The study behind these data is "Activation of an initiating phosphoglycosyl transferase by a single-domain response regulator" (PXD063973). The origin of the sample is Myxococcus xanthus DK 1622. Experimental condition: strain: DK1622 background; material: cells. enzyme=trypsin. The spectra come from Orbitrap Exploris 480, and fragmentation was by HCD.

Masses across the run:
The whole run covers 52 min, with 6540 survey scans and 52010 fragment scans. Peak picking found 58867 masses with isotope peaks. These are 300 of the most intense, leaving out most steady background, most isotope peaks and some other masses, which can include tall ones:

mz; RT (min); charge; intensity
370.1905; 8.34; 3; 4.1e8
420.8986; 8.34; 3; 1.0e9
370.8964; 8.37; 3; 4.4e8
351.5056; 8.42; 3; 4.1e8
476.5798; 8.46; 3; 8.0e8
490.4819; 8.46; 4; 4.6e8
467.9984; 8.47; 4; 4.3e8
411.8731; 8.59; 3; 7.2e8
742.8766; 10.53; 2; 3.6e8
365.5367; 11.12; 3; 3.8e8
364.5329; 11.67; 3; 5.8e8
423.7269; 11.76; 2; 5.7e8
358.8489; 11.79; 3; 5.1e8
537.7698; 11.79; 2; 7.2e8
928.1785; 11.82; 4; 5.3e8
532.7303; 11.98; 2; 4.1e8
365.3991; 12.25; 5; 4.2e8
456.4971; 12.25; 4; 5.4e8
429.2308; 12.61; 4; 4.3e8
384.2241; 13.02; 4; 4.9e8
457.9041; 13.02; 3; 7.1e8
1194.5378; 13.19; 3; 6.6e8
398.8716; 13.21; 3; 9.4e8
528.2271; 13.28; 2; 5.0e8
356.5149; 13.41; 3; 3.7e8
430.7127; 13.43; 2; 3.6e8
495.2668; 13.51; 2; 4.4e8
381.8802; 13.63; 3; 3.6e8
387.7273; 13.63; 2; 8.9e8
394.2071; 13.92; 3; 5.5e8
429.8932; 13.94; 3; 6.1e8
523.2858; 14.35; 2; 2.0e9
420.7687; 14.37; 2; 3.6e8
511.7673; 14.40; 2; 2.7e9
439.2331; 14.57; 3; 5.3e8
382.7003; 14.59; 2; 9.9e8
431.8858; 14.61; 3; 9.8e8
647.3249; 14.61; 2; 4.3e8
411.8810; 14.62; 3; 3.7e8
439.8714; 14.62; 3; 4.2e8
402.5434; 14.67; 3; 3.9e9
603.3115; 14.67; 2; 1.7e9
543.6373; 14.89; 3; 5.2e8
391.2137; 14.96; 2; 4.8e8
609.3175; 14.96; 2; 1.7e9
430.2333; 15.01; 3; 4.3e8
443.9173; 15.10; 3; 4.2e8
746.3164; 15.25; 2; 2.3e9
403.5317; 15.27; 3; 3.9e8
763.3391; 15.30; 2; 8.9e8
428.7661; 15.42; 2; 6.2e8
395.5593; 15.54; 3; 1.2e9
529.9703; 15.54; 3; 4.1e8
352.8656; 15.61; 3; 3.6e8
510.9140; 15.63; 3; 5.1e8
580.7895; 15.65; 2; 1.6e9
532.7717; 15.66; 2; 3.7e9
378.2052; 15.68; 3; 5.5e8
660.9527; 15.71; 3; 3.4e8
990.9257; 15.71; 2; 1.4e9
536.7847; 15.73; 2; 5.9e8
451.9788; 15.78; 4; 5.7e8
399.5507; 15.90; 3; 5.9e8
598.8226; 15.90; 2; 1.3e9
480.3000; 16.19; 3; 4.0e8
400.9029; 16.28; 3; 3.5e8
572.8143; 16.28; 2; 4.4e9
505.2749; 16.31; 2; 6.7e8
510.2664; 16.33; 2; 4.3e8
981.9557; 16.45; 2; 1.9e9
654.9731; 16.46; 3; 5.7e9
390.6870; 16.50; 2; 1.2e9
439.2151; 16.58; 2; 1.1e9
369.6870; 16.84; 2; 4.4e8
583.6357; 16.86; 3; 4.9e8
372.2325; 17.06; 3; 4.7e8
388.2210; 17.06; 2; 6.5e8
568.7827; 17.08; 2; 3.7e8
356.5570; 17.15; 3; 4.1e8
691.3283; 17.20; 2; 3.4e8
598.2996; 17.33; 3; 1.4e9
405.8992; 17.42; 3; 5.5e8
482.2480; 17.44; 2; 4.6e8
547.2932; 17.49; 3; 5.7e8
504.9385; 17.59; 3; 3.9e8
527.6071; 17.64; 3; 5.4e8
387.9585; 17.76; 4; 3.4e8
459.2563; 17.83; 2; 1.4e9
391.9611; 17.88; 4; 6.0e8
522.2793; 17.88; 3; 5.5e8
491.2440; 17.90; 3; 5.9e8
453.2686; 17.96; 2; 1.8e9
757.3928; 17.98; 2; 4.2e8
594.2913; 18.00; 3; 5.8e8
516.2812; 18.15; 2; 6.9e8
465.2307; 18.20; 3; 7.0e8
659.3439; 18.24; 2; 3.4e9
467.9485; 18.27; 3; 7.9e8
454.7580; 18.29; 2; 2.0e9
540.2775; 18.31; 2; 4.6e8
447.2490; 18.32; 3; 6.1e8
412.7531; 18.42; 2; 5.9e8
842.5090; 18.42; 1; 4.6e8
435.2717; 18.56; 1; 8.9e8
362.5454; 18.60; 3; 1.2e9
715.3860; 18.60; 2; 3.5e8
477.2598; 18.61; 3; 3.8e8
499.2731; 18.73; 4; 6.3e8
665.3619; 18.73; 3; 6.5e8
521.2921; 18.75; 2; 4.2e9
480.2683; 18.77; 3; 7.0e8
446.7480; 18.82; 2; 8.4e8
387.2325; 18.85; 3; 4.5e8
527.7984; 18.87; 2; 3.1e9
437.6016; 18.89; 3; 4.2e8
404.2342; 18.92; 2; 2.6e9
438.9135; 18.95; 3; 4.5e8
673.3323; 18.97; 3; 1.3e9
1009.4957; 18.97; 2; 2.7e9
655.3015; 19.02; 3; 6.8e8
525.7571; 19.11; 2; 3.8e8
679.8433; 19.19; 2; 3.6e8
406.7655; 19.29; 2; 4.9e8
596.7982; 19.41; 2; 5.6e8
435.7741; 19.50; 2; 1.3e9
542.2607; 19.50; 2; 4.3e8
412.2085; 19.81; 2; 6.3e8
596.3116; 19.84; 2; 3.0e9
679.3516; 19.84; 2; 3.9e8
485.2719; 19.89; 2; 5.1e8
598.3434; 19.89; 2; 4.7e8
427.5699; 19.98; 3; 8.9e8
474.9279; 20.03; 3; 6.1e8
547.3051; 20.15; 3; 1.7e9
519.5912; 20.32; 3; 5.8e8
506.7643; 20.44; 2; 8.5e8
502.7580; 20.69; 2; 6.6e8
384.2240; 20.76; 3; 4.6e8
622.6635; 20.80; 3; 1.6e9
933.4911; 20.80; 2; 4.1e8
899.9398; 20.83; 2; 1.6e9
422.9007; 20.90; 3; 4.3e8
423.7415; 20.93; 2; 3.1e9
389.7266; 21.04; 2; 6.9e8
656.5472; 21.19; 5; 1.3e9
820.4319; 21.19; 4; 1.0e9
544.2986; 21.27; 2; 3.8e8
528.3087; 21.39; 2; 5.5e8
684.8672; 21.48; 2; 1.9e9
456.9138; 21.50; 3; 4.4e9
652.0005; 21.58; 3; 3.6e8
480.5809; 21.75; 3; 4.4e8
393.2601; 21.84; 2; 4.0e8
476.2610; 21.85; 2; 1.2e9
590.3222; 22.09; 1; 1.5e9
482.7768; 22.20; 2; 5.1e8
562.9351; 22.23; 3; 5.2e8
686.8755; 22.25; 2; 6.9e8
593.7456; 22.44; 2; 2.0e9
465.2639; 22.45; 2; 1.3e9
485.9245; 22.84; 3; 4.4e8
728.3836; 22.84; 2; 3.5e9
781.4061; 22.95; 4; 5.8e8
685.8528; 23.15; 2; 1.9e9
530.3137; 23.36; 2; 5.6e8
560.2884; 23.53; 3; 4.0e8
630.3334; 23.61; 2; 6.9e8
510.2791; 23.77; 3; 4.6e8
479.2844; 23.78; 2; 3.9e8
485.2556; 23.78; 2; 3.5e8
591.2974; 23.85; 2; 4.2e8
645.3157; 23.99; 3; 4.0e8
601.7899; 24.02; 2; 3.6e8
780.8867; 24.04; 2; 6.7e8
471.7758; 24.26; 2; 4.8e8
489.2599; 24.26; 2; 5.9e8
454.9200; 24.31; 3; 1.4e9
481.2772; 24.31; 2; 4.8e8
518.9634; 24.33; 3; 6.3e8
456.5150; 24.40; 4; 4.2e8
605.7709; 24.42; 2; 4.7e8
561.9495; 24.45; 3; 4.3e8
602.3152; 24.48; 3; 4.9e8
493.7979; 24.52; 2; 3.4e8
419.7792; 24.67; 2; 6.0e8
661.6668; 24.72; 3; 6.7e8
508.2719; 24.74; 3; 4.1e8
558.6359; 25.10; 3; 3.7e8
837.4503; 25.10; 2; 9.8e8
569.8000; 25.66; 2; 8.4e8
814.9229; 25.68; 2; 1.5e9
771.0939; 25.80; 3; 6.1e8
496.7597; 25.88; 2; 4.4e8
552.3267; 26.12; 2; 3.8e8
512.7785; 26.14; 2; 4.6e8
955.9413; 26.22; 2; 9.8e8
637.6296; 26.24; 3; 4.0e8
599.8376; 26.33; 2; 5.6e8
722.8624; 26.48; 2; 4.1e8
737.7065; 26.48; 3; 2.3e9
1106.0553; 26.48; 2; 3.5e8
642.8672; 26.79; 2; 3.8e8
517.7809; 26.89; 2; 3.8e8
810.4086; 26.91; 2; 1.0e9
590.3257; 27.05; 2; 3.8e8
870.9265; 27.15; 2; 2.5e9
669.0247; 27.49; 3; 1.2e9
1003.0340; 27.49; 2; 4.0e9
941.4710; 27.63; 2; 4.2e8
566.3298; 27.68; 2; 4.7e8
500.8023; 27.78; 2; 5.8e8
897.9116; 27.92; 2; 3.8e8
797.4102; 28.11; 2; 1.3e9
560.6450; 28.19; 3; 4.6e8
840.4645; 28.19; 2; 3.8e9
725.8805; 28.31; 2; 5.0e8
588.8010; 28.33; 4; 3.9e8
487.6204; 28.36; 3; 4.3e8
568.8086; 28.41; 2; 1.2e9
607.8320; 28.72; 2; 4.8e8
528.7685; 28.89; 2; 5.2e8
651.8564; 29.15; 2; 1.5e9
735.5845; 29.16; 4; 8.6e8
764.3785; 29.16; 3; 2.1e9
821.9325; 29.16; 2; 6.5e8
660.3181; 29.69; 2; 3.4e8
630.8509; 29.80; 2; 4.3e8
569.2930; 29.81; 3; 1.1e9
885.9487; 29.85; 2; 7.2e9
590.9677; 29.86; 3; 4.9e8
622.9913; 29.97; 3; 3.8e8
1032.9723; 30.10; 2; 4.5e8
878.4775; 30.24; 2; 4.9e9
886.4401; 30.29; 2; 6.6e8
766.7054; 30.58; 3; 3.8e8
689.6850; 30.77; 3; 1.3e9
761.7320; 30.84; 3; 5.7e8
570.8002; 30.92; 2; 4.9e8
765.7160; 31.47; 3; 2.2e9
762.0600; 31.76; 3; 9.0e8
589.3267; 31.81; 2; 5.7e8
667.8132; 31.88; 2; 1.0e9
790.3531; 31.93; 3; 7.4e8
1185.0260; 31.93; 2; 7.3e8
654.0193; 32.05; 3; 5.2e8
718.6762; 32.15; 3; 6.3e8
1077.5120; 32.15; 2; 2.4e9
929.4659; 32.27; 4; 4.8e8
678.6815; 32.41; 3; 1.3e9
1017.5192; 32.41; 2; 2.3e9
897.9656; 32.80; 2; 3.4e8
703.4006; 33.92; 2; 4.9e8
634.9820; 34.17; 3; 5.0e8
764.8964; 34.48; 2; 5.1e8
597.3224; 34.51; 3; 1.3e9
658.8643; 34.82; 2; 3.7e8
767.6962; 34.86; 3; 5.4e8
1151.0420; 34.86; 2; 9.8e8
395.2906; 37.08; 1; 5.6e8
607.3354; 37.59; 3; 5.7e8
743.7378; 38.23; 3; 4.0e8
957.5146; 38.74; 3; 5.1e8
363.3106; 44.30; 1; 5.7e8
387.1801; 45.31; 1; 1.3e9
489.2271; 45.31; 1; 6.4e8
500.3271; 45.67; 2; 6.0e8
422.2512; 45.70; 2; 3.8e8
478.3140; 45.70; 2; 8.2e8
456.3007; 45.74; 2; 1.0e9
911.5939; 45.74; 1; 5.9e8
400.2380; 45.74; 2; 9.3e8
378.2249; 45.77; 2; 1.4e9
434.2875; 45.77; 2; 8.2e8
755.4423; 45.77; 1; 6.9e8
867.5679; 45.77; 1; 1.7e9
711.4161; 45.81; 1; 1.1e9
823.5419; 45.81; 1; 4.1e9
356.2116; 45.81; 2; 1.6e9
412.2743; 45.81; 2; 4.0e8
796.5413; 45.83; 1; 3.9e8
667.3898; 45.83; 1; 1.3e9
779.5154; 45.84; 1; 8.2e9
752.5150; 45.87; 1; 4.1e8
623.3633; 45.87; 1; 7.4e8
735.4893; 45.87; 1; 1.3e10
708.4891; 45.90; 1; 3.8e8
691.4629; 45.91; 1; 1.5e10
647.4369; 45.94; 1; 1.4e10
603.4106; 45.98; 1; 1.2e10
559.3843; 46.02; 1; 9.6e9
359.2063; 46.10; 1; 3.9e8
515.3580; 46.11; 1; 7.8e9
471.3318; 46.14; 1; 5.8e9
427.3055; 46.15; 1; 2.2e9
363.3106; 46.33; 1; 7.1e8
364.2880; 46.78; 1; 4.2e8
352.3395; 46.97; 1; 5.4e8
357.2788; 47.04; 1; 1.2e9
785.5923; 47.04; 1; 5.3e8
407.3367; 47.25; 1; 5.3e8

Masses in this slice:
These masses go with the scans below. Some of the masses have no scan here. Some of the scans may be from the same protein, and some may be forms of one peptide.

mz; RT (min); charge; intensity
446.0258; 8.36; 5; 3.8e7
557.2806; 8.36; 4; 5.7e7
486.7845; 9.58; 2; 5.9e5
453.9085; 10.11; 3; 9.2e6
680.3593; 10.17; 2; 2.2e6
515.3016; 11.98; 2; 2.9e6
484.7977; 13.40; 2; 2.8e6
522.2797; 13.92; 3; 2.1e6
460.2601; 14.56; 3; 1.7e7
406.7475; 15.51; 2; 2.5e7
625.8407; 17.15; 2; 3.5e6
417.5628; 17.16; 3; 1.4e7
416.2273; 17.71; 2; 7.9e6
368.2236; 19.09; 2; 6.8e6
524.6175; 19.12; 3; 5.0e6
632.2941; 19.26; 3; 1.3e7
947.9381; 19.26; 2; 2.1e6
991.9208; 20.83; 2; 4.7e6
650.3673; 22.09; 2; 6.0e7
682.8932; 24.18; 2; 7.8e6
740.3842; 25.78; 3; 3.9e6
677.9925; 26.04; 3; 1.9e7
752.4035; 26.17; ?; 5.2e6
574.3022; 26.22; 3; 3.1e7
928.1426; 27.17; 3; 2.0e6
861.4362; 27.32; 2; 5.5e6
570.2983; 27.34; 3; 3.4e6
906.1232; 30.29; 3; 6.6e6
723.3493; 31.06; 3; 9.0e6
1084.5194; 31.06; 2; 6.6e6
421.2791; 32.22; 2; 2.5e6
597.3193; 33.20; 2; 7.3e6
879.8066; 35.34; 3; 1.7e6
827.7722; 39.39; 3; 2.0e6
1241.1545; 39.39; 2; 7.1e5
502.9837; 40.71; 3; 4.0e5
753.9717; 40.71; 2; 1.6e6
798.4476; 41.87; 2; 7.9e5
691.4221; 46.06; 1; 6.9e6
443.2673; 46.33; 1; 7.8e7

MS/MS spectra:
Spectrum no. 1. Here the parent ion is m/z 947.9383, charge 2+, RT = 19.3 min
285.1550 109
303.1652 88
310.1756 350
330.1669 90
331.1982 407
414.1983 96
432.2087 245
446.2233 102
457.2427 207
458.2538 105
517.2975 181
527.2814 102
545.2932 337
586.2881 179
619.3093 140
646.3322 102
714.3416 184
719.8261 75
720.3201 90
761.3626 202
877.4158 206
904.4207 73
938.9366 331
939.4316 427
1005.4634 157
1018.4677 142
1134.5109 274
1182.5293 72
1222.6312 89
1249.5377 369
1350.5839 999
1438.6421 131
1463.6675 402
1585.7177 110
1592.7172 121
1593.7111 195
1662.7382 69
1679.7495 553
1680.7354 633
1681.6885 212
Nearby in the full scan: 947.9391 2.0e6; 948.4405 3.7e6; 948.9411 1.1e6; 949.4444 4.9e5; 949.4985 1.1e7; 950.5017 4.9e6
Fragment matches: 285.1550 b3-H2O | 303.1652 b3 | 310.1756 y2 | 330.1669 internal SEI | 414.1983 b4-H2O | 432.2087 b4 | 457.2427 y3 | 517.2975 a5 | 527.2814 b5-H2O | 545.2932 b5 | 586.2881 y4 | 646.3322 b6 | 714.3416 y5 | 719.8261 b12 2+ | 761.3626 b7 | 877.4158 y6 | 904.4207 y14 2+ | 938.9366 prec-H2O 2+ | 939.4316 prec-NH3 2+ | 1005.4634 y7 | 1018.4677 b9 | 1134.5109 y8 | 1249.5377 y9 | 1350.5839 y10 | 1438.6421 b12 | 1463.6675 y11 | 1585.7177 b13 | 1592.7172 y12 | 1593.7111 y12 isotope | 1662.7382 y13-NH3 | 1679.7495 y13
Top candidate: SKSEITDEQYQEFYK
Confidence: 99%

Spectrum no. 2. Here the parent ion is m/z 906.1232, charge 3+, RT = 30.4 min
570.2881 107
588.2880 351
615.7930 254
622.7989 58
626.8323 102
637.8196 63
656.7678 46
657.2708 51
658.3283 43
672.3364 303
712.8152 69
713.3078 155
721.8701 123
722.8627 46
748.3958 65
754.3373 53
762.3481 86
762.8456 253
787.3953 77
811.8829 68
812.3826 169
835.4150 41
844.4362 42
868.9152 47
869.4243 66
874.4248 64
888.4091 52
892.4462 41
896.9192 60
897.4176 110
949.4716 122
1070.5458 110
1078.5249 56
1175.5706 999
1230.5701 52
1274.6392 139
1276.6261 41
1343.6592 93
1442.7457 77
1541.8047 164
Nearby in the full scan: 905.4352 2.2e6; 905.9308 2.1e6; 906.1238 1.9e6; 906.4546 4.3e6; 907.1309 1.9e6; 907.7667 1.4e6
Fragment matches: 588.2880 y11 2+ | 615.7930 b11 2+ | 637.8196 y12 2+ | 672.3364 b12 2+ | 721.8701 b13 2+ | 748.3958 y6 | 787.3953 b7 | 874.4248 b8 | 892.4462 y8 | 949.4716 y9 | 1070.5458 b10 | 1078.5249 y10 | 1175.5706 y11 | 1230.5701 b11 | 1274.6392 y12 | 1343.6592 b12 | 1442.7457 b13 | 1541.8047 b14
Top candidate: VSDRLTDSPVC[+57.0215]LVVPEGGSPAYLER
Confidence: 99%

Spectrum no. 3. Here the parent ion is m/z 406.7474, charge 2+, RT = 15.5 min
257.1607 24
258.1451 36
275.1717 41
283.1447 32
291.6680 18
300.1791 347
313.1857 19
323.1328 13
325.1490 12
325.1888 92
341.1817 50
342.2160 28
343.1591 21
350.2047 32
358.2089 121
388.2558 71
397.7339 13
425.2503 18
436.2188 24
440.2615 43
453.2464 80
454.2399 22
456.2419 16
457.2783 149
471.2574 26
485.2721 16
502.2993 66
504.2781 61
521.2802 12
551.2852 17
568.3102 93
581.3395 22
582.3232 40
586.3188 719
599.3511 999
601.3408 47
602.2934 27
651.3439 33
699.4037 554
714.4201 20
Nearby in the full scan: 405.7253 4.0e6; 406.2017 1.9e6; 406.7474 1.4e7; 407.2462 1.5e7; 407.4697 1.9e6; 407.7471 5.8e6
Fragment matches: 325.1490 internal EVN-H2O | 341.1817 y3-NH3 | 343.1591 internal EVN | 350.2047 y6 2+ | 358.2089 y3 | 456.2419 internal LEVN | 457.2783 y4 | 568.3102 y5-H2O | 586.3188 y5 | 699.4037 y6
Top candidate: ILEVNPK
Confidence: 95%

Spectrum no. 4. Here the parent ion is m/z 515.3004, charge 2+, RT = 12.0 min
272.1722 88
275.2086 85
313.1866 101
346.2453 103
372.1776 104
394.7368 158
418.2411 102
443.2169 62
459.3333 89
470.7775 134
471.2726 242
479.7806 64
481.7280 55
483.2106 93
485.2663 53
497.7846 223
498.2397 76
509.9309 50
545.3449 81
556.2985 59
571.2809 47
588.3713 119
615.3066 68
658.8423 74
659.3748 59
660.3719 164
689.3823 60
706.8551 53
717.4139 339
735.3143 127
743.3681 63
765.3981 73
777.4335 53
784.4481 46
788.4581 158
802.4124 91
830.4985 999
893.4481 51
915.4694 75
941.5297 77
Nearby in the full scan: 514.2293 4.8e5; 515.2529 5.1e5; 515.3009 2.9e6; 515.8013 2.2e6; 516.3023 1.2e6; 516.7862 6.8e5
Fragment matches: 275.2086 y2 | 313.1866 b3 | 346.2453 y3 | 372.1776 internal LEE | 443.2169 internal EEIA | 459.3333 y4 | 470.7775 y8-H2O 2+ | 471.2726 y8-NH3 2+ | 479.7806 y8 2+ | 588.3713 y5 | 717.4139 y6 | 830.4985 y7 | 941.5297 y8-NH3
Top candidate: AQLEEIAKK
Confidence: 99%

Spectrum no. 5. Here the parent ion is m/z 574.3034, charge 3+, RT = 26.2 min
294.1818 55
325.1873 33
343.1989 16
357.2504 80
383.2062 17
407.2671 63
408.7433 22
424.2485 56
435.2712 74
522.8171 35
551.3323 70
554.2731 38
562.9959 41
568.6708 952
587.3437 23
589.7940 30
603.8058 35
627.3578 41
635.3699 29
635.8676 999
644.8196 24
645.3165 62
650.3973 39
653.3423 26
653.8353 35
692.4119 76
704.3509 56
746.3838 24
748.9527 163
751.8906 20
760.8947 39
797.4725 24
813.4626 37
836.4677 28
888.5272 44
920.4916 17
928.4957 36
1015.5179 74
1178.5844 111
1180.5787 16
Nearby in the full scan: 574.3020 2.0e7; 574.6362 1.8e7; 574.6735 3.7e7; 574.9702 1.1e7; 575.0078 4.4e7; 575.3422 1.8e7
Fragment matches: 357.2504 y3 | 551.3323 y5 | 589.7940 y10 2+ | 644.8196 y11-H2O 2+ | 645.3165 y11-NH3 2+ | 650.3973 y6 | 653.8353 y11 2+ | 704.3509 y12 2+ | 751.8906 y13-H2O 2+ | 760.8947 y13 2+ | 813.4626 y7 | 928.4957 y8 | 1015.5179 y9 | 1178.5844 y10
Top candidate: SLITQYSDYVGHPIK
Confidence: 99%

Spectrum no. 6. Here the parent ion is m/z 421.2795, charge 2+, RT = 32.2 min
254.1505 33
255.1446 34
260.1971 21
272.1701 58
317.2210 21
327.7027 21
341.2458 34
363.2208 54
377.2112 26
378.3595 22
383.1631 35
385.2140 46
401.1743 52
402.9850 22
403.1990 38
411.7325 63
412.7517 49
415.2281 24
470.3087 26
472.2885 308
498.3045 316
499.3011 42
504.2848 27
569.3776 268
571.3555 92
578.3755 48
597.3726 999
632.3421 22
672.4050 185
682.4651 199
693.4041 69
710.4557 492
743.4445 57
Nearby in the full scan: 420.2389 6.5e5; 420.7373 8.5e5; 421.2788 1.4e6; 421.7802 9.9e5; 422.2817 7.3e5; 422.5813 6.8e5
Fragment matches: none made
Top candidate: no peptide assigned

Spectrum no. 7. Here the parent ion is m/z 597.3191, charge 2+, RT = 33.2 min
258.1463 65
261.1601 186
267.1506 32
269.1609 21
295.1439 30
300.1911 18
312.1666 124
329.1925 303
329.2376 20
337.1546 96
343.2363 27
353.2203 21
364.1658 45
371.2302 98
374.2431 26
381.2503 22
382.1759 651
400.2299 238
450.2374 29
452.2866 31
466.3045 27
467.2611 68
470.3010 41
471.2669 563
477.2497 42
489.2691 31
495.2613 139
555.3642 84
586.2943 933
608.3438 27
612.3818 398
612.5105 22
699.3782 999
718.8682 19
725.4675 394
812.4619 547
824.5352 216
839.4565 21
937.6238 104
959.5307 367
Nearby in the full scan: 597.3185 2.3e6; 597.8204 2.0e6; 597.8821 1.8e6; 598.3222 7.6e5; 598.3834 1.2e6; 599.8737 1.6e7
Fragment matches: 261.1601 internal FL | 267.1506 internal FF-CO | 295.1439 internal FF | 312.1666 y3-NH3 | 329.1925 y3 | 364.1658 b3-H2O | 374.2431 internal FLL | 382.1759 b3 | 400.2299 y4 | 471.2669 y5 | 477.2497 b4-H2O | 489.2691 internal FLLD | 495.2613 b4 | 586.2943 y6 | 608.3438 b5 | 699.3782 y7 | 812.4619 y8 | 959.5307 y9
Top candidate: SFFLLDAAPGR
Confidence: 99%
Likely interfering peptide: ASVLVLGPLVAR/2 at m/z 597.88, with 258.1463 b3 | 371.2302 b4 | 555.3642 y5 | 612.3818 y6 | 725.4675 y7 | 824.5352 y8 | 937.6238 y9

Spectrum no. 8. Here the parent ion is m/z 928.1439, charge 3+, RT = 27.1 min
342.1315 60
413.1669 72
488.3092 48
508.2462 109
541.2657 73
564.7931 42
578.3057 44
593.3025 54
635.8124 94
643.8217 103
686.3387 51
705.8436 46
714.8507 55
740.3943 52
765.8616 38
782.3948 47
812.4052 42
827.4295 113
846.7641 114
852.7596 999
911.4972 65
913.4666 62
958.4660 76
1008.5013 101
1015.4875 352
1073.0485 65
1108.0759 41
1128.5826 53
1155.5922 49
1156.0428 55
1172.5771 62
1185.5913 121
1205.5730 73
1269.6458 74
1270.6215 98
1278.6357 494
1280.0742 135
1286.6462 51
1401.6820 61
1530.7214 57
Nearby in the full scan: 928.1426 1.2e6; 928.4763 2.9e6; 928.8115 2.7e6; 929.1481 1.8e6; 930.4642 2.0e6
Fragment matches: 342.1315 internal PDE | 413.1669 internal PDEA | 488.3092 y4 | 508.2462 y9 2+ | 541.2657 internal PDEAK | 564.7931 y10 2+ | 593.3025 y11 2+ | 643.8217 y12 2+ | 740.3943 y6 | 765.8616 y14 2+ | 827.4295 y7 | 852.7596 y24 3+ | 958.4660 y8 | 1008.5013 y19 2+ | 1015.4875 y9 | 1108.0759 y21 2+ | 1128.5826 y10 | 1172.5771 y22 2+ | 1185.5913 y11 | 1269.6458 y24-H2O 2+ | 1278.6357 y24 2+ | 1286.6462 y12 | 1401.6820 y13 | 1530.7214 y14
Top candidate: LIPDEAKGTLTIEDTGIGMSHDELVK
Confidence: 99%

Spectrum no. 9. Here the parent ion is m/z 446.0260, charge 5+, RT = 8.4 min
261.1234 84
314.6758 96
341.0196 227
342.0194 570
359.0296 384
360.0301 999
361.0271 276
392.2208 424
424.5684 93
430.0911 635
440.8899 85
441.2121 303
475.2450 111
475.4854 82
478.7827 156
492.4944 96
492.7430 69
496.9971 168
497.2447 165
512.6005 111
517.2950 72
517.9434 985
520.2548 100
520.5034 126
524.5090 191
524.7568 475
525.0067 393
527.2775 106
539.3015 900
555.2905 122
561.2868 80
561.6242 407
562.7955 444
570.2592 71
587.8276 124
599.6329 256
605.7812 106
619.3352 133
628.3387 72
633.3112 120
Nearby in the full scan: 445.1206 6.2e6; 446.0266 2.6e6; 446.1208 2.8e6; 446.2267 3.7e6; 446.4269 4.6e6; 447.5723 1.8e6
Fragment matches: 517.2950 y5 | 520.2548 y9 2+ | 561.2868 y14 3+ | 599.6329 y15 3+ | 633.3112 y16 3+
Top candidate: LQSTDEQKKEQEQHAEGLK
Confidence: 90%

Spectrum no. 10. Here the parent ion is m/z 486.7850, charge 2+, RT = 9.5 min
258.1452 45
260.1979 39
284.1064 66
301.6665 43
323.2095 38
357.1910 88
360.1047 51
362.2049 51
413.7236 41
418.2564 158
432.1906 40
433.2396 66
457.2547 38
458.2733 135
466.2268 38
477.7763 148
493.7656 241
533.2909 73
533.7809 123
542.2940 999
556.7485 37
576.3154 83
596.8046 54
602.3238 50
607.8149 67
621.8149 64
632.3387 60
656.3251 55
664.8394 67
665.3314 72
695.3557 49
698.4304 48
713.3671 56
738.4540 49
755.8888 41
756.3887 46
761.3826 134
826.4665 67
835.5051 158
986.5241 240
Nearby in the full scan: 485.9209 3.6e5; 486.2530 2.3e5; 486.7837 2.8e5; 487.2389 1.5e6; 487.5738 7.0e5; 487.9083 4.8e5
Fragment matches: 260.1979 y2 | 357.1910 b6 2+ | 418.2564 y7 2+ | 477.7763 prec-H2O 2+ | 576.3154 b5 | 738.4540 y6 | 826.4665 b7 | 835.5051 y7
Top candidate: HPVIEHLK
Confidence: 99%
Likely interfering peptide: MNMPPKEAQASQK/3 at m/z 487.24, with 362.2049 y3 | 433.2396 y4 | 632.3387 y6 | 761.3826 y7 | 986.5241 y9

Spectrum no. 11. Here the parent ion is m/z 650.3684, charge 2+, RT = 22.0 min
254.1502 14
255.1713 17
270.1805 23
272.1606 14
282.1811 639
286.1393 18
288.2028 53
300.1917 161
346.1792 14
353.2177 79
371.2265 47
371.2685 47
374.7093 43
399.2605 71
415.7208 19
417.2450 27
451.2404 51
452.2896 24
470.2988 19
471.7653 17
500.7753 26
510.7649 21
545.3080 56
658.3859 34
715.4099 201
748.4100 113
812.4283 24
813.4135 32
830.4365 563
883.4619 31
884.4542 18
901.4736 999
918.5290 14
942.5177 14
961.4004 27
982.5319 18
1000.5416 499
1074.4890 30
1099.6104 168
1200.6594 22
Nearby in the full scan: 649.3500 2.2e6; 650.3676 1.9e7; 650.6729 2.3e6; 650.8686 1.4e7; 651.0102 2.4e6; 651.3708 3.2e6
Fragment matches: 270.1805 internal VVA | 282.1811 b3-H2O | 286.1393 internal VAN[+0.9840] | 288.2028 y2 | 300.1917 b3 | 371.2265 internal TVVA | 399.2605 b4 | 415.7208 y7 2+ | 417.2450 y3 | 451.2404 y8 2+ | 452.2896 b5-H2O | 470.2988 b5 | 500.7753 y9 2+ | 545.3080 y4 | 658.3859 y5 | 715.4099 y6 | 812.4283 y7-H2O | 813.4135 y7-NH3 | 830.4365 y7 | 883.4619 y8-H2O | 884.4542 y8-NH3 | 901.4736 y8 | 982.5319 y9-H2O | 1000.5416 y9 | 1099.6104 y10 | 1200.6594 y11
Top candidate: VTVVAN[+0.9840]GIQEIR
Confidence: 99%

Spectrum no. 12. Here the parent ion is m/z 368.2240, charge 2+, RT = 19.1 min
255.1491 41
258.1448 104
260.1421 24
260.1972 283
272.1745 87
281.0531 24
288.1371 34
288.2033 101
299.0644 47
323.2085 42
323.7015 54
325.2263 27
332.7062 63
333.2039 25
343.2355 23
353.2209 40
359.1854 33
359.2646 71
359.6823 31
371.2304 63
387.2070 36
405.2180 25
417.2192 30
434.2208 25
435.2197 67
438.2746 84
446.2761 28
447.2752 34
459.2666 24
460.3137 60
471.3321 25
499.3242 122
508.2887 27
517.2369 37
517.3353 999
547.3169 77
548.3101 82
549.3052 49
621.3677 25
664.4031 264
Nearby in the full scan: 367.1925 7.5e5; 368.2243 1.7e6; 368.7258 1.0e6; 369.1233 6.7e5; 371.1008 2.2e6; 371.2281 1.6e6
Fragment matches: 258.1448 internal GTV | 260.1972 y2 | 323.7015 y6-H2O 2+ | 332.7062 y6 2+ | 359.2646 y3 | 371.2304 internal GTVL | 460.3137 y4 | 499.3242 y5-H2O | 517.3353 y5 | 664.4031 y6
Top candidate: AFGTVLK
Confidence: 99%

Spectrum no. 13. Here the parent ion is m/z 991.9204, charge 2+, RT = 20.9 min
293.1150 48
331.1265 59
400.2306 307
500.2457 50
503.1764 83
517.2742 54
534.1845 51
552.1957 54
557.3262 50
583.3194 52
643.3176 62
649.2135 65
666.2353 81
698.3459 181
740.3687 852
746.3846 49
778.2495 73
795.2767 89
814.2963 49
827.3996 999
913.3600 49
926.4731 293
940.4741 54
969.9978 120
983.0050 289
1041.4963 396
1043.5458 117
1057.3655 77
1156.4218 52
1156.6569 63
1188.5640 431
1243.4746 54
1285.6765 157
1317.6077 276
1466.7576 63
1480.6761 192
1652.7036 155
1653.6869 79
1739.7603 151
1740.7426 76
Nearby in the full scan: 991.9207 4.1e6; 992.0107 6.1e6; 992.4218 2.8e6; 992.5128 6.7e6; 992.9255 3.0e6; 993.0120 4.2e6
Fragment matches: 293.1150 internal YE | 331.1265 b3 | 400.2306 y3 | 503.1764 b5 | 643.3176 y6 | 649.2135 b6-NH3 | 666.2353 b6 | 740.3687 y7 | 778.2495 b7-NH3 | 795.2767 b7 | 827.3996 y8 | 926.4731 y9 | 1041.4963 y10 | 1057.3655 b9 | 1156.4218 b10 | 1188.5640 y11 | 1243.4746 b11 | 1317.6077 y12 | 1480.6761 y13 | 1652.7036 y15 | 1739.7603 y16
Top candidate: NESGDYEFDVSPGGEPQR
Confidence: 99%
Likely interfering peptide: PTIRDDEIPSATGIPSSAR/2 at m/z 992.01, with 517.2742 y5 | 583.3194 b5 | 698.3459 b6 | 940.4741 b8 | 1043.5458 y11 | 1285.6765 y13 | 1466.7576 b14

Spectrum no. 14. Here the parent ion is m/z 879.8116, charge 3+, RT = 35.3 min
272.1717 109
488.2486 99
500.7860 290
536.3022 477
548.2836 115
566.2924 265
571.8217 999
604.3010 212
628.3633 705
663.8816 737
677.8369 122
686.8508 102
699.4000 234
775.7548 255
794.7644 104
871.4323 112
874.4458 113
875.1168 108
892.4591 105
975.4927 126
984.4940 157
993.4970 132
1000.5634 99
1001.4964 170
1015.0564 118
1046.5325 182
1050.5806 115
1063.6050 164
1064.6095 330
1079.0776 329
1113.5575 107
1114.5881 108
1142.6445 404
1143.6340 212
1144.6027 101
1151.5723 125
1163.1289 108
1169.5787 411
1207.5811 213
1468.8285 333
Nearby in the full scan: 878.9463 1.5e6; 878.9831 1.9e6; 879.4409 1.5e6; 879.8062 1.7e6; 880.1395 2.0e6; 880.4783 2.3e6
Fragment matches: 500.7860 b9 2+ | 536.3022 b10 2+ | 566.2924 internal PAPAQT | 571.8217 b11 2+ | 604.3010 y7 | 628.3633 b12 2+ | 663.8816 b13 2+ | 699.4000 b14 2+ | 1000.5634 b9 | 1001.4964 y11 | 1142.6445 b11 | 1151.5723 y13-H2O | 1169.5787 y13 | 1468.8285 b15
Top candidate: RMTGLLTQVAALAAAPAPAQTPASATAS
Confidence: 90%

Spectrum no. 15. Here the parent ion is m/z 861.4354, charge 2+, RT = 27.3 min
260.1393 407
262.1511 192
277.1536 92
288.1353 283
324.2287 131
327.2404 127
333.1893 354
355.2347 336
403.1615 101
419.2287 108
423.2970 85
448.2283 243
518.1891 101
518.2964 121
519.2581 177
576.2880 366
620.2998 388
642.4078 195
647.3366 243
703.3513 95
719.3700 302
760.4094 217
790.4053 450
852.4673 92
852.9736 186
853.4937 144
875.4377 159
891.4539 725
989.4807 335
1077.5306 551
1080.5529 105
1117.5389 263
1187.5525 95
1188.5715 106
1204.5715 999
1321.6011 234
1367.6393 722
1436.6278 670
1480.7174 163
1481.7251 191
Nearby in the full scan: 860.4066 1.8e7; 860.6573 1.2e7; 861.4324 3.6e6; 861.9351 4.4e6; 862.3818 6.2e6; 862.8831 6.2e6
Fragment matches: 262.1511 y2 | 277.1536 internal LY | 327.2404 a4 | 355.2347 b4 | 448.2283 y3 | 518.2964 b5 | 576.2880 y5 | 760.4094 y7 | 790.4053 y14 2+ | 875.4377 y8 | 989.4807 y9 | 1117.5389 y10 | 1187.5525 y11-NH3 | 1204.5715 y11 | 1367.6393 y12 | 1480.7174 y13 | 1481.7251 y13 isotope
Top candidate: AAVLYSQNDLAGAWSR
Confidence: 99%
Likely interfering peptide: TWDDEWTAVTADGTR/2 at m/z 862.38, with 288.1353 b2 | 333.1893 y3 | 403.1615 b3 | 518.1891 b4 | 620.2998 y6 | 719.3700 y7 | 891.4539 y9 | 1077.5306 y10 | 1321.6011 y12 | 1436.6278 y13

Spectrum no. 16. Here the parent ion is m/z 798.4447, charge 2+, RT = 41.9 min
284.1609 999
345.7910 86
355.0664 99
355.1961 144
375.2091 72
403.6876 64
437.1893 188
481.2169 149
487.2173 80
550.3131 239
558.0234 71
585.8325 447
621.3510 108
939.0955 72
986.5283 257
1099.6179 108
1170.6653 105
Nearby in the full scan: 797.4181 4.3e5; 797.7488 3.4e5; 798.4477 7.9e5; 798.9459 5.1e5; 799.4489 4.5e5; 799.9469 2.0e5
Fragment matches: 284.1609 y3 | 355.1961 y4 | 986.5283 b10 | 1099.6179 b11 | 1170.6653 b12
Top candidate: MTGLLTQVAALAAAPAP
Confidence: 90%

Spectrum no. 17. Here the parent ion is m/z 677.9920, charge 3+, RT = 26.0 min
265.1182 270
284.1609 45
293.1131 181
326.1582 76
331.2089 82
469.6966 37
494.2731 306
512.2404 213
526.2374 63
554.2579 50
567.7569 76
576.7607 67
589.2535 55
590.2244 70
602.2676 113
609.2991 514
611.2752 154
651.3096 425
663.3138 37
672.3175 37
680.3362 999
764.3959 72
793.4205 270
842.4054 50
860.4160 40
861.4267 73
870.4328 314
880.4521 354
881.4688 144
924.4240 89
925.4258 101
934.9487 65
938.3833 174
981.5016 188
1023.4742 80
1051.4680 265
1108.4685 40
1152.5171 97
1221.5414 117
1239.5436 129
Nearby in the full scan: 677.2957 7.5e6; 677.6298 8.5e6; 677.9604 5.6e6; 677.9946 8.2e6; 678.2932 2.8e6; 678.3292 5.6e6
Fragment matches: 265.1182 a2 | 293.1131 b2 | 331.2089 y3 | 469.6966 b8 2+ | 494.2731 y4 | 526.2374 b9 2+ | 567.7569 b10-H2O 2+ | 576.7607 b10 2+ | 609.2991 y5 | 611.2752 b11-H2O 2+ | 663.3138 y6-NH3 | 672.3175 prec-NH3 3+ | 680.3362 y6 | 793.4205 y7 | 861.4267 y16-H2O 2+ | 870.4328 y16 2+ | 880.4521 y8 | 934.9487 y17 2+ | 938.3833 b8 | 981.5016 y9 | 1023.4742 a9 | 1051.4680 b9 | 1152.5171 b10 | 1221.5414 b11-H2O | 1239.5436 b11
Top candidate: YESSREEGLTSLADYVGR
Confidence: 99%
Likely interfering peptide: SC[+57.0215]ENVTWTQC[+57.0215]LPYTDR/3 at m/z 677.30, with 554.2579 y4 | 590.2244 b5 | 651.3096 y5 | 764.3959 y6 | 924.4240 y7

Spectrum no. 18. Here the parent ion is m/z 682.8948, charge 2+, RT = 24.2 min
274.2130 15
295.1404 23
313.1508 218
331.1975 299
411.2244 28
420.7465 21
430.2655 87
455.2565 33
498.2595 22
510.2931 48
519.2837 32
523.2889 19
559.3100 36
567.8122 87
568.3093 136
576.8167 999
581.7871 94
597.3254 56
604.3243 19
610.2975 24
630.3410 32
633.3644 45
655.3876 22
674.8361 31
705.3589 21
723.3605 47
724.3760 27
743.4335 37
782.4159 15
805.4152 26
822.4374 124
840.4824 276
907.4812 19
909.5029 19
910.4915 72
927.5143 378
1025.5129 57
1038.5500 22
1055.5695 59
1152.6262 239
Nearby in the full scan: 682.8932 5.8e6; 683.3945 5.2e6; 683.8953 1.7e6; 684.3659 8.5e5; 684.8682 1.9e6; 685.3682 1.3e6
Fragment matches: 295.1404 internal PQS-H2O | 313.1508 internal PQS | 331.1975 y3 | 411.2244 internal PLAE | 420.7465 y8 2+ | 430.2655 y4 | 455.2565 y9-H2O 2+ | 510.2931 internal PLAEV | 519.2837 y10-H2O 2+ | 523.2889 internal PQSPL | 559.3100 y5 | 567.8122 y11-H2O 2+ | 568.3093 y11-NH3 2+ | 576.8167 y11 2+ | 630.3410 y6 | 633.3644 y12 2+ | 743.4335 y7 | 840.4824 y8 | 909.5029 y9-H2O | 910.4915 y9-NH3 | 927.5143 y9 | 1038.5500 y10-NH3 | 1055.5695 y10 | 1152.6262 y11
Top candidate: VLPQSPLAEVPSK
Confidence: 99%

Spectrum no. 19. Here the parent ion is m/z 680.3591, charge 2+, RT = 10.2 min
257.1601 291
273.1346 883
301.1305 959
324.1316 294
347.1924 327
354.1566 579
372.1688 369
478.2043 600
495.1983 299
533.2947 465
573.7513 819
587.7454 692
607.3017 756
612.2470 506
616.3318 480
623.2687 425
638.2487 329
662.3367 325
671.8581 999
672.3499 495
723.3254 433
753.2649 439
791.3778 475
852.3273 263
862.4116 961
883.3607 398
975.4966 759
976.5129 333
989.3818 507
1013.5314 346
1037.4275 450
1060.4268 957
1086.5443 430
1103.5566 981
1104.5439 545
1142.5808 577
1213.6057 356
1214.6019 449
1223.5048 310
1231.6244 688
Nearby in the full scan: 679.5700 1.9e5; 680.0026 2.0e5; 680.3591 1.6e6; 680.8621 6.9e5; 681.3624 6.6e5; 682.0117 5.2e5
Fragment matches: 257.1601 b2 | 347.1924 y3 | 533.2947 y5 | 607.3017 b11 2+ | 662.3367 y6 | 791.3778 y7 | 862.4116 y8 | 975.4966 y9 | 1013.5314 b9 | 1086.5443 y10-NH3 | 1103.5566 y10 | 1142.5808 b10 | 1213.6057 b11 | 1214.6019 y11-NH3 | 1231.6244 y11
Top candidate: KQQLAEESVEAK
Confidence: 99%

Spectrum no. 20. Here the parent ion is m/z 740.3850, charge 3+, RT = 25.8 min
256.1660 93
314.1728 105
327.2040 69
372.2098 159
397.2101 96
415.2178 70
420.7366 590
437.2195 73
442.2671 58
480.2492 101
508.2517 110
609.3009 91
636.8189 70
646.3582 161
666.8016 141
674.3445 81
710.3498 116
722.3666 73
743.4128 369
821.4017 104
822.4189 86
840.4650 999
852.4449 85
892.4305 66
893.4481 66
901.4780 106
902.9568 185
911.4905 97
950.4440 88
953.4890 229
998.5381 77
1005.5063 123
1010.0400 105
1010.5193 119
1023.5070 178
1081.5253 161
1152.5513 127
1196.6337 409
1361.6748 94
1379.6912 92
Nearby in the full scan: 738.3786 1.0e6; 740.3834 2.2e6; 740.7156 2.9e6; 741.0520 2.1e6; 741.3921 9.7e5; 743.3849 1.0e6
Fragment matches: 314.1728 b3 | 372.2098 y7 2+ | 397.2101 b4-H2O | 415.2178 b4 | 420.7366 y8 2+ | 646.3582 y6 | 743.4128 y7 | 840.4650 y8 | 852.4449 y17 2+ | 902.9568 y18 2+ | 911.4905 y9 | 953.4890 y19 2+ | 998.5381 y10 | 1005.5063 b10-H2O | 1010.0400 y20 2+ | 1023.5070 b10 | 1196.6337 y12 | 1361.6748 b14-H2O | 1379.6912 b14
Top candidate: EALTTAADHLPTSAPPPSAMLK
Confidence: 90%

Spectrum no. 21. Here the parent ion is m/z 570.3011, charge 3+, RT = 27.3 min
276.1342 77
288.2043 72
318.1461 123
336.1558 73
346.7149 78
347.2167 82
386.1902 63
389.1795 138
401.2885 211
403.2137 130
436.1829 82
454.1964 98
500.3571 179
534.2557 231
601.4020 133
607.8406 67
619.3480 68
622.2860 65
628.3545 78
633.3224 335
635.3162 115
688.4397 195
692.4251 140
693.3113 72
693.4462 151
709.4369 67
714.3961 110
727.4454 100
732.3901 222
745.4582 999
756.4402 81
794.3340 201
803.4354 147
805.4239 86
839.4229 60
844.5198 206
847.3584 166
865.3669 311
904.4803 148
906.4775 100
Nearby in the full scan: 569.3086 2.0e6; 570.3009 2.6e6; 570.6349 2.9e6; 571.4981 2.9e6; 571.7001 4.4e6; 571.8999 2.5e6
Fragment matches: 288.2043 y2 | 401.2885 y3 | 436.1829 b5-NH3 | 500.3571 y4 | 601.4020 y5 | 619.3480 y13-H2O 2+ | 628.3545 y13 2+ | 688.4397 y6 | 727.4454 y7-H2O | 745.4582 y7 | 844.5198 y8 | 847.3584 b10-NH3
Top candidate: NGPPSPGEGAVGSTVLLR as its M+1 isotope
Confidence: 90%

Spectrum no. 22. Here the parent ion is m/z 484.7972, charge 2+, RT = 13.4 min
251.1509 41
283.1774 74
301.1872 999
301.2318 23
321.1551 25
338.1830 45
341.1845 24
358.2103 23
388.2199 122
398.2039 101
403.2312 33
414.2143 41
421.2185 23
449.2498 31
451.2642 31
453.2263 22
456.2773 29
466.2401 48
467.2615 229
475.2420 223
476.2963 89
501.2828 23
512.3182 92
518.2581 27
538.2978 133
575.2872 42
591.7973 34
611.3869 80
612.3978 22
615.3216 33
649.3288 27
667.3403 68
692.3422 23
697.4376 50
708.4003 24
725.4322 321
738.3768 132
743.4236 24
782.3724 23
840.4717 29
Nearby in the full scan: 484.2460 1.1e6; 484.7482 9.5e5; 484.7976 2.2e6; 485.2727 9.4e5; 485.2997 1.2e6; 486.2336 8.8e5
Fragment matches: 341.1845 y3-NH3 | 358.2103 y3 | 403.2312 b7-NH3 2+ | 512.3182 b4 | 611.3869 b5 | 697.4376 a6 | 708.4003 b6-NH3 | 725.4322 b6
Top candidate: RILEVNPK
Confidence: 90%

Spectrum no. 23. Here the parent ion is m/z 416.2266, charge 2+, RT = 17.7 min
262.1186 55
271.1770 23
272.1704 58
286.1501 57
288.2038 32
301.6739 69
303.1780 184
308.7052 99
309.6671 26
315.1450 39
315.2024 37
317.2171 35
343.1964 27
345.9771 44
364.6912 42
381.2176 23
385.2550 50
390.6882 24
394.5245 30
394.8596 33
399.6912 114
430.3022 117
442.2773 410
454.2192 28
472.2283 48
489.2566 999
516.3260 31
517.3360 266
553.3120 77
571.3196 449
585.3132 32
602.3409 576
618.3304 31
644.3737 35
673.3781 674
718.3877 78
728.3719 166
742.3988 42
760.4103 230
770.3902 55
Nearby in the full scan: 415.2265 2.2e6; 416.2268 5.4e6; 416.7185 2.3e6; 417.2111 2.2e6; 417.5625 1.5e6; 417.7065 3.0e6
Fragment matches: 286.1501 y2-NH3 | 301.6739 y4 2+ | 303.1780 y2 | 315.1450 internal WQ | 315.2024 a4 | 343.1964 b4 | 472.2283 y3-NH3 | 489.2566 y3 | 585.3132 y4-NH3 | 602.3409 y4 | 673.3781 y5 | 742.3988 y6-H2O | 760.4103 y6
Top candidate: ASALWQR
Confidence: 99%

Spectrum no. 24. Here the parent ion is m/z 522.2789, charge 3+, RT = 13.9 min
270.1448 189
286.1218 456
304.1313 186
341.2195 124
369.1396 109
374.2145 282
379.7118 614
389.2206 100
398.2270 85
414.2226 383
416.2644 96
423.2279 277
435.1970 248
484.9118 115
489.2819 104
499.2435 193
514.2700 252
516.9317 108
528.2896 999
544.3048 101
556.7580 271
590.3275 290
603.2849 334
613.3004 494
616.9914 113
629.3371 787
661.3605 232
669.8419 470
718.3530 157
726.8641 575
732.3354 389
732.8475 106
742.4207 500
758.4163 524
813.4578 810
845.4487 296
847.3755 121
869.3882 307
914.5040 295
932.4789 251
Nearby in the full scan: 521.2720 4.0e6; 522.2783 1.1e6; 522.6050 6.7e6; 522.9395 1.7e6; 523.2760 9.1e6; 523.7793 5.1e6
Fragment matches: none made
Top candidate: unassigned
Seems to contain ions of: MTALTPQQR/2 at m/z 523.28, with 304.1313 b3 | 528.2896 y4 | 629.3371 y5 | 742.4207 y6 | 813.4578 y7 | 914.5040 y8

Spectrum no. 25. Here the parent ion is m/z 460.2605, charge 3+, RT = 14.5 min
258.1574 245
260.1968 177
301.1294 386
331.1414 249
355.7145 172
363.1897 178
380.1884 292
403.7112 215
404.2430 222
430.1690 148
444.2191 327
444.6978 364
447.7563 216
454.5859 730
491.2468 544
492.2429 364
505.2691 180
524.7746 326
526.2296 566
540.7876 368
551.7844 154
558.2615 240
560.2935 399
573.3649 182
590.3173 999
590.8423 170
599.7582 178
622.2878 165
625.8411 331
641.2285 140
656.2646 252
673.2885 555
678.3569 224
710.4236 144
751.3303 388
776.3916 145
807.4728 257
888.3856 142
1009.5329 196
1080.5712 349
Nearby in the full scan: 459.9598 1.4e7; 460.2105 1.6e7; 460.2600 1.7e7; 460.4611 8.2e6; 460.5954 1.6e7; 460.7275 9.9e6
Fragment matches: 260.1968 y2 | 355.7145 y6 2+ | 403.7112 b8 2+ | 404.2430 y7 2+ | 447.7563 y8 2+ | 454.5859 prec-NH3 3+ | 505.2691 y9 2+ | 524.7746 b10 2+ | 540.7876 y10 2+ | 551.7844 b11-NH3 2+ | 560.2935 b11 2+ | 573.3649 y5 | 590.3173 y11 2+ | 625.8411 y12 2+ | 710.4236 y6 | 807.4728 y7 | 1009.5329 y9 | 1080.5712 y10
Top candidate: KAVADSPHLEALK
Confidence: 99%
Likely interfering peptide: TREGNDLYHEMQDTK/4 at m/z 459.96, with 258.1574 b2 | 363.1897 y3 | 444.2191 b4 | 491.2468 y4 | 558.2615 b5 | 622.2878 y5 | 673.2885 b6 | 751.3303 y6 | 888.3856 y7

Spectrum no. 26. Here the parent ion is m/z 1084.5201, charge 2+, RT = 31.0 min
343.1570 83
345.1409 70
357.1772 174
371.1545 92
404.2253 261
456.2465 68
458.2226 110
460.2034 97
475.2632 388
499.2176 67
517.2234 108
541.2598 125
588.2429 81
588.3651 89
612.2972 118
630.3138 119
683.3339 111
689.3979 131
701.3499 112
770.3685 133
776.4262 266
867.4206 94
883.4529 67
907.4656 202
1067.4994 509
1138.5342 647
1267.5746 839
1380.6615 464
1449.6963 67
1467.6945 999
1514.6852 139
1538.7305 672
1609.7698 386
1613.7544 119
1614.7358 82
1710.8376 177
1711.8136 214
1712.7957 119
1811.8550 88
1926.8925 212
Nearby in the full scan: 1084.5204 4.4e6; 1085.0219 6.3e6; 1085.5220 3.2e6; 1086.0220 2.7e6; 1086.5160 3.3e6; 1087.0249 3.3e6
Fragment matches: 345.1409 internal QDT | 357.1772 b3 | 404.2253 y4 | 458.2226 b4 | 475.2632 y5 | 541.2598 b5-H2O | 612.2972 b6-H2O | 630.3138 b6 | 683.3339 b7-H2O | 689.3979 y7 | 701.3499 b7 | 770.3685 b8-H2O | 776.4262 y8 | 883.4529 b9-H2O | 907.4656 y9 | 1067.4994 y10 | 1138.5342 y11 | 1267.5746 y12 | 1380.6615 y13 | 1449.6963 y14-H2O | 1467.6945 y14 | 1538.7305 y15 | 1609.7698 y16 | 1811.8550 y18 | 1926.8925 y19
Top candidate: IQDTTAASLEAC[+57.0215]MSTIAGTAR
Confidence: 99%

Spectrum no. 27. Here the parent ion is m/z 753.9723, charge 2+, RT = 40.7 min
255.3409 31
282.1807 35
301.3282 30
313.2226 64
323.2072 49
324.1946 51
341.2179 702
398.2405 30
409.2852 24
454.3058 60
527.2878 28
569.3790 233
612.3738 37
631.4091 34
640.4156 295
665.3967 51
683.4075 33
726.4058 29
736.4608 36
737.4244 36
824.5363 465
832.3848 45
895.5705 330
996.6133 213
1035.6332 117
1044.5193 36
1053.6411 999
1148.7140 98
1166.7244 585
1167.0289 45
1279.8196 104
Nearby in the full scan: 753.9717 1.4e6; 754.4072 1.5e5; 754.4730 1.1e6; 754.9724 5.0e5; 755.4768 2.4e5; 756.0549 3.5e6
Fragment matches: 282.1807 internal LAP | 313.2226 a3 | 323.2072 b3-H2O | 324.1946 b3-NH3 | 341.2179 b3 | 454.3058 b4 | 569.3790 y5 | 612.3738 b6 | 631.4091 y13-H2O 2+ | 640.4156 y6 | 665.3967 b7-H2O | 683.4075 b7 | 736.4608 y7-NH3 | 737.4244 b8-NH3 | 824.5363 y8 | 895.5705 y9 | 996.6133 y10 | 1035.6332 b11 | 1053.6411 y11 | 1148.7140 b12 | 1166.7244 y12 | 1279.8196 y13
Top candidate: NLLLGTAALAPLLAR
Confidence: 99%

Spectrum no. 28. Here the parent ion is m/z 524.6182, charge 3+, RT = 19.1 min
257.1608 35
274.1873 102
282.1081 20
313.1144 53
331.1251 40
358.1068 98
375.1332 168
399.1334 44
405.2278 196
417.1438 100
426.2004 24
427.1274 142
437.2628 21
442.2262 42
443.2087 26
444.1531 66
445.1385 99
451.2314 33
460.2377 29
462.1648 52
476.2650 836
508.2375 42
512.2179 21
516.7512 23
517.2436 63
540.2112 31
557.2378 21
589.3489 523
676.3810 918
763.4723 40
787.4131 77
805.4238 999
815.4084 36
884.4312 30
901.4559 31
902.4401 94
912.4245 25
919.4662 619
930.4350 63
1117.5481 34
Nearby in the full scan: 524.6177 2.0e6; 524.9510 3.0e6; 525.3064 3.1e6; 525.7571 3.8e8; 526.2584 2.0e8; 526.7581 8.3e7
Fragment matches: 1117.5481 y10
Top candidate: VLNKPQLMGC[+57.0215]NLGK
Confidence: 60%

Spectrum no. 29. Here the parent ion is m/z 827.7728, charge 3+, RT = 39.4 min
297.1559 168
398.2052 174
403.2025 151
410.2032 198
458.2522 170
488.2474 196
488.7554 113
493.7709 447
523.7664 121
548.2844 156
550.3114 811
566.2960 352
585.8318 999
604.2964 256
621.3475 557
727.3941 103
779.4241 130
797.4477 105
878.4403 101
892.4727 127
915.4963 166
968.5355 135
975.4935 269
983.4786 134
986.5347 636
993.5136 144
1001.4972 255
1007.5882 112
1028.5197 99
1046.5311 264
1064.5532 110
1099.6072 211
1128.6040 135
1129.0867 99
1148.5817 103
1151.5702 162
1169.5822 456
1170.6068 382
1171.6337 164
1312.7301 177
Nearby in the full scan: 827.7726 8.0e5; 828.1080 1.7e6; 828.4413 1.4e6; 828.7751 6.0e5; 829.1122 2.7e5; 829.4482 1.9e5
Against scan 14, the neutral mass is about 156.12 Da lighter. Recurring here: that scan's y7, y11 and y13. Shifted by that mass: that scan's b11 to 986.5347 (b10 here), b15 to 1312.7301 (b14 here).
Fragment matches: 297.1559 internal PAQ | 398.2052 internal PAQT | 403.2025 b4 | 566.2960 internal PAPAQT | 604.2964 y7 | 915.4963 b9 | 968.5355 b10-H2O | 983.4786 y11-H2O | 986.5347 b10 | 1001.4972 y11 | 1099.6072 b11 | 1151.5702 y13-H2O | 1169.5822 y13 | 1312.7301 b14
Top candidate: MTGLLTQVAALAAAPAPAQTPASATAS
Confidence: 90%

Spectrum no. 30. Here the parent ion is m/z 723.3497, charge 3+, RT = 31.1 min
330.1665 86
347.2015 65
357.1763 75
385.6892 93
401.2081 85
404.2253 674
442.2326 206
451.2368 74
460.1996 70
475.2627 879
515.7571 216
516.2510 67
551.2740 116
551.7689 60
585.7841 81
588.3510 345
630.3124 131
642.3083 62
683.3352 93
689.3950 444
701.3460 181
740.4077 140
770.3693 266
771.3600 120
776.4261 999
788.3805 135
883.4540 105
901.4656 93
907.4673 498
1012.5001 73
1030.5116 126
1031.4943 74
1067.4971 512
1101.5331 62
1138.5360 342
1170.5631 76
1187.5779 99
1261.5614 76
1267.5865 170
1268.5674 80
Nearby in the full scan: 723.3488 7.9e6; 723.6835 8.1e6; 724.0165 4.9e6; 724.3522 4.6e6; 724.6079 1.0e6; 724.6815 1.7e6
Same neutral mass as scan 26, in a different charge state and at about the same time. Shared peaks include that scan's y4, y5, y7, y8, y9, y10, y11 and y12.
Fragment matches: 330.1665 internal SLE | 347.2015 y3 | 357.1763 b3 | 404.2253 y4 | 475.2627 y5 | 588.3510 y6 | 630.3124 b6 | 683.3352 b7-H2O | 689.3950 y7 | 701.3460 b7 | 770.3693 b8-H2O | 771.3600 b8-NH3 | 776.4261 y8 | 788.3805 b8 | 883.4540 b9-H2O | 901.4656 b9 | 907.4673 y9 | 1012.5001 b10-H2O | 1030.5116 b10 | 1067.4971 y10 | 1101.5331 b11 | 1138.5360 y11 | 1261.5614 b12 | 1267.5865 y12
Top candidate: IQDTTAASLEAC[+57.0215]MSTIAGTAR
Confidence: 99%

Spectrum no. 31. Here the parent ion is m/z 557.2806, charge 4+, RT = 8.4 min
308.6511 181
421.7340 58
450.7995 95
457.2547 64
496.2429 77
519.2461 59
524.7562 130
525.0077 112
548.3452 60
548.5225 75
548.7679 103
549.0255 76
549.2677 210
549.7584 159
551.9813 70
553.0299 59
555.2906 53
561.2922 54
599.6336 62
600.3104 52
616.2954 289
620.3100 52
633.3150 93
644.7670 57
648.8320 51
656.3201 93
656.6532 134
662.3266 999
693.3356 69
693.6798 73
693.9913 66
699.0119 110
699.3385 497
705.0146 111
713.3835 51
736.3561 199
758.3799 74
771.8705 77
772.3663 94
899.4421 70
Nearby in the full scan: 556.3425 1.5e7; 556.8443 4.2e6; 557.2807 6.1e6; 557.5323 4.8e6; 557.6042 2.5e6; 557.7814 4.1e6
Same neutral mass as scan 9, at another charge and at about the same time. The peaks in common include scan 9's y14 3+, y15 3+ and y16 3+.
Fragment matches: 553.0299 prec-NH3 4+ | 561.2922 y14 3+ | 599.6336 y15 3+ | 633.3150 y16 3+ | 648.8320 y11 2+ | 656.3201 b17 3+ | 656.6532 b17 3+ isotope | 662.3266 y17 3+ | 705.0146 y18 3+
Top candidate: LQSTDEQKKEQEQHAEGLK
Confidence: 90%

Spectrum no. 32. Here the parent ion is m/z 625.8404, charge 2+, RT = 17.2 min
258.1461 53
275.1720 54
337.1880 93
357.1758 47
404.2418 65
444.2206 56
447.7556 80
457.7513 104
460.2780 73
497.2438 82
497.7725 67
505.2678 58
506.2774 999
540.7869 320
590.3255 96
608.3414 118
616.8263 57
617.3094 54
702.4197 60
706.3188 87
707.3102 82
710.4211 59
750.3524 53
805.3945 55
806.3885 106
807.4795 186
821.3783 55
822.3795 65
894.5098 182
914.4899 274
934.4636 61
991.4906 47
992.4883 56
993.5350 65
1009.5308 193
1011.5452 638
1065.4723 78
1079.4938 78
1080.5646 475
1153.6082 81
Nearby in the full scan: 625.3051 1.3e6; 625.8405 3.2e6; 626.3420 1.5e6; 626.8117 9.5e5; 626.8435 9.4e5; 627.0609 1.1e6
Compared with scan 25, the neutral mass is about 128.09 Da lighter. The peaks in common include that scan's y7, y7 2+, y8 2+, y9, y9 2+, y10, y10 2+ and y11 2+.
Fragment matches: 357.1758 b4 | 404.2418 y7 2+ | 447.7556 y8 2+ | 460.2780 y4 | 505.2678 y9 2+ | 540.7869 y10 2+ | 590.3255 y11 2+ | 616.8263 prec-H2O 2+ | 710.4211 y6 | 807.4795 y7 | 894.5098 y8 | 991.4906 b10 | 992.4883 y9-NH3 | 1009.5308 y9 | 1080.5646 y10
Top candidate: AVADSPHLEALK
Confidence: 99%

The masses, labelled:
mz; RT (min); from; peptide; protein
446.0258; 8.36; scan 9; LQSTDEQKKEQEQHAEGLK; htpG
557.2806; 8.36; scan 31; LQSTDEQKKEQEQHAEGLK; htpG
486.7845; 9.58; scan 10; HPVIEHLK; htpG
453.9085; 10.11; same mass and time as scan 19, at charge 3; KQQLAEESVEAK; MXAN_1931
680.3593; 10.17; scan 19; KQQLAEESVEAK; MXAN_1931
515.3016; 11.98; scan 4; AQLEEIAKK; rplK
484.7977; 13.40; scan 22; RILEVNPK; htpG
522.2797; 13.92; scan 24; no label; -
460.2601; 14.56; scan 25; KAVADSPHLEALK; htpG
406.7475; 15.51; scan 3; ILEVNPK; htpG
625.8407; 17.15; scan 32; AVADSPHLEALK; htpG
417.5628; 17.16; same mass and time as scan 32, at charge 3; AVADSPHLEALK; htpG
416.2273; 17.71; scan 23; ASALWQR; htpG
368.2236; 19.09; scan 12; AFGTVLK; htpG
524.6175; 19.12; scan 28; VLNKPQLMGC[+57.0215]NLGK (uncertain); Membrane protein (Q1D022), if the peptide is right
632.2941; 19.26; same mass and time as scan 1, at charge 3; SKSEITDEQYQEFYK; htpG
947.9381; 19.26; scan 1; SKSEITDEQYQEFYK; htpG
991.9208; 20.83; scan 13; NESGDYEFDVSPGGEPQR; Membrane protein (Q1D022)
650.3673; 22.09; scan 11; VTVVAN[+0.9840]GIQEIR; MXAN_1931
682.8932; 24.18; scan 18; VLPQSPLAEVPSK; Membrane protein (Q1D022)
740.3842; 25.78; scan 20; EALTTAADHLPTSAPPPSAMLK; Fatty acid desaturase family protein (Q1CYU2)
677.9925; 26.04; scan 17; YESSREEGLTSLADYVGR; htpG
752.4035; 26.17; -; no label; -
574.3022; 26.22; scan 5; SLITQYSDYVGHPIK; htpG
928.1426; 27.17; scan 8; LIPDEAKGTLTIEDTGIGMSHDELVK; htpG
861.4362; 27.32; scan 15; AAVLYSQNDLAGAWSR; Membrane protein (Q1D022)
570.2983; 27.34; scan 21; NGPPSPGEGAVGSTVLLR as its M+1 isotope; Serine/threonine protein kinase (Q1DDZ1)
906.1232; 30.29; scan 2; VSDRLTDSPVC[+57.0215]LVVPEGGSPAYLER; htpG
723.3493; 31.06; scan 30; IQDTTAASLEAC[+57.0215]MSTIAGTAR; rplK
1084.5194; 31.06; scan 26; IQDTTAASLEAC[+57.0215]MSTIAGTAR; rplK
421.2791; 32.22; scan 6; no label; -
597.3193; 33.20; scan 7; SFFLLDAAPGR; Membrane protein (Q1D022)
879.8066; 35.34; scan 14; RMTGLLTQVAALAAAPAPAQTPASATAS; htpG
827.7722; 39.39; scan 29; MTGLLTQVAALAAAPAPAQTPASATAS; htpG
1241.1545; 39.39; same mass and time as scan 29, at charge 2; MTGLLTQVAALAAAPAPAQTPASATAS; htpG
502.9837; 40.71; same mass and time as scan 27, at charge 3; NLLLGTAALAPLLAR; Membrane protein (Q1D022)
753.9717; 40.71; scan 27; NLLLGTAALAPLLAR; Membrane protein (Q1D022)
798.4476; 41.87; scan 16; MTGLLTQVAALAAAPAP; htpG
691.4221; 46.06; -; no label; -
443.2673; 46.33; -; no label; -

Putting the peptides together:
- Scans 1, 2, 3, 5, 8, 9, 10, 12, 14, 16, 17, 22, 23, 25, 29, 31 and 32: 16 peptides of Chaperone protein HtpG (htpG, Q1CZI7). These scans cover residues 72-97, 200-214, 239-260, 385-391, 410-427, 444-456, 495-513, 532-556, 572-587 and 627-654 of its 654 residues.
- Scans 4, 26 and 30: 2 peptides of Large ribosomal subunit protein uL11 (rplK, Q1D7U7). These scans cover residues 110-118 and 120-140 of its 148 residues.
- Scans 7, 13, 15, 18 and 27: 5 peptides of Membrane protein (MXAN_5864, Q1D022). These scans cover residues 10-24, 141-153, 159-169 and 185-218 of its 252 residues. Scan 28 may belong here too.
- Scans 11 and 19: 2 peptides of Nucleoid-associated protein MXAN_1931 (MXAN_1931, Q1DAZ8). These scans cover residues 24-35 and 41-52 of its 105 residues.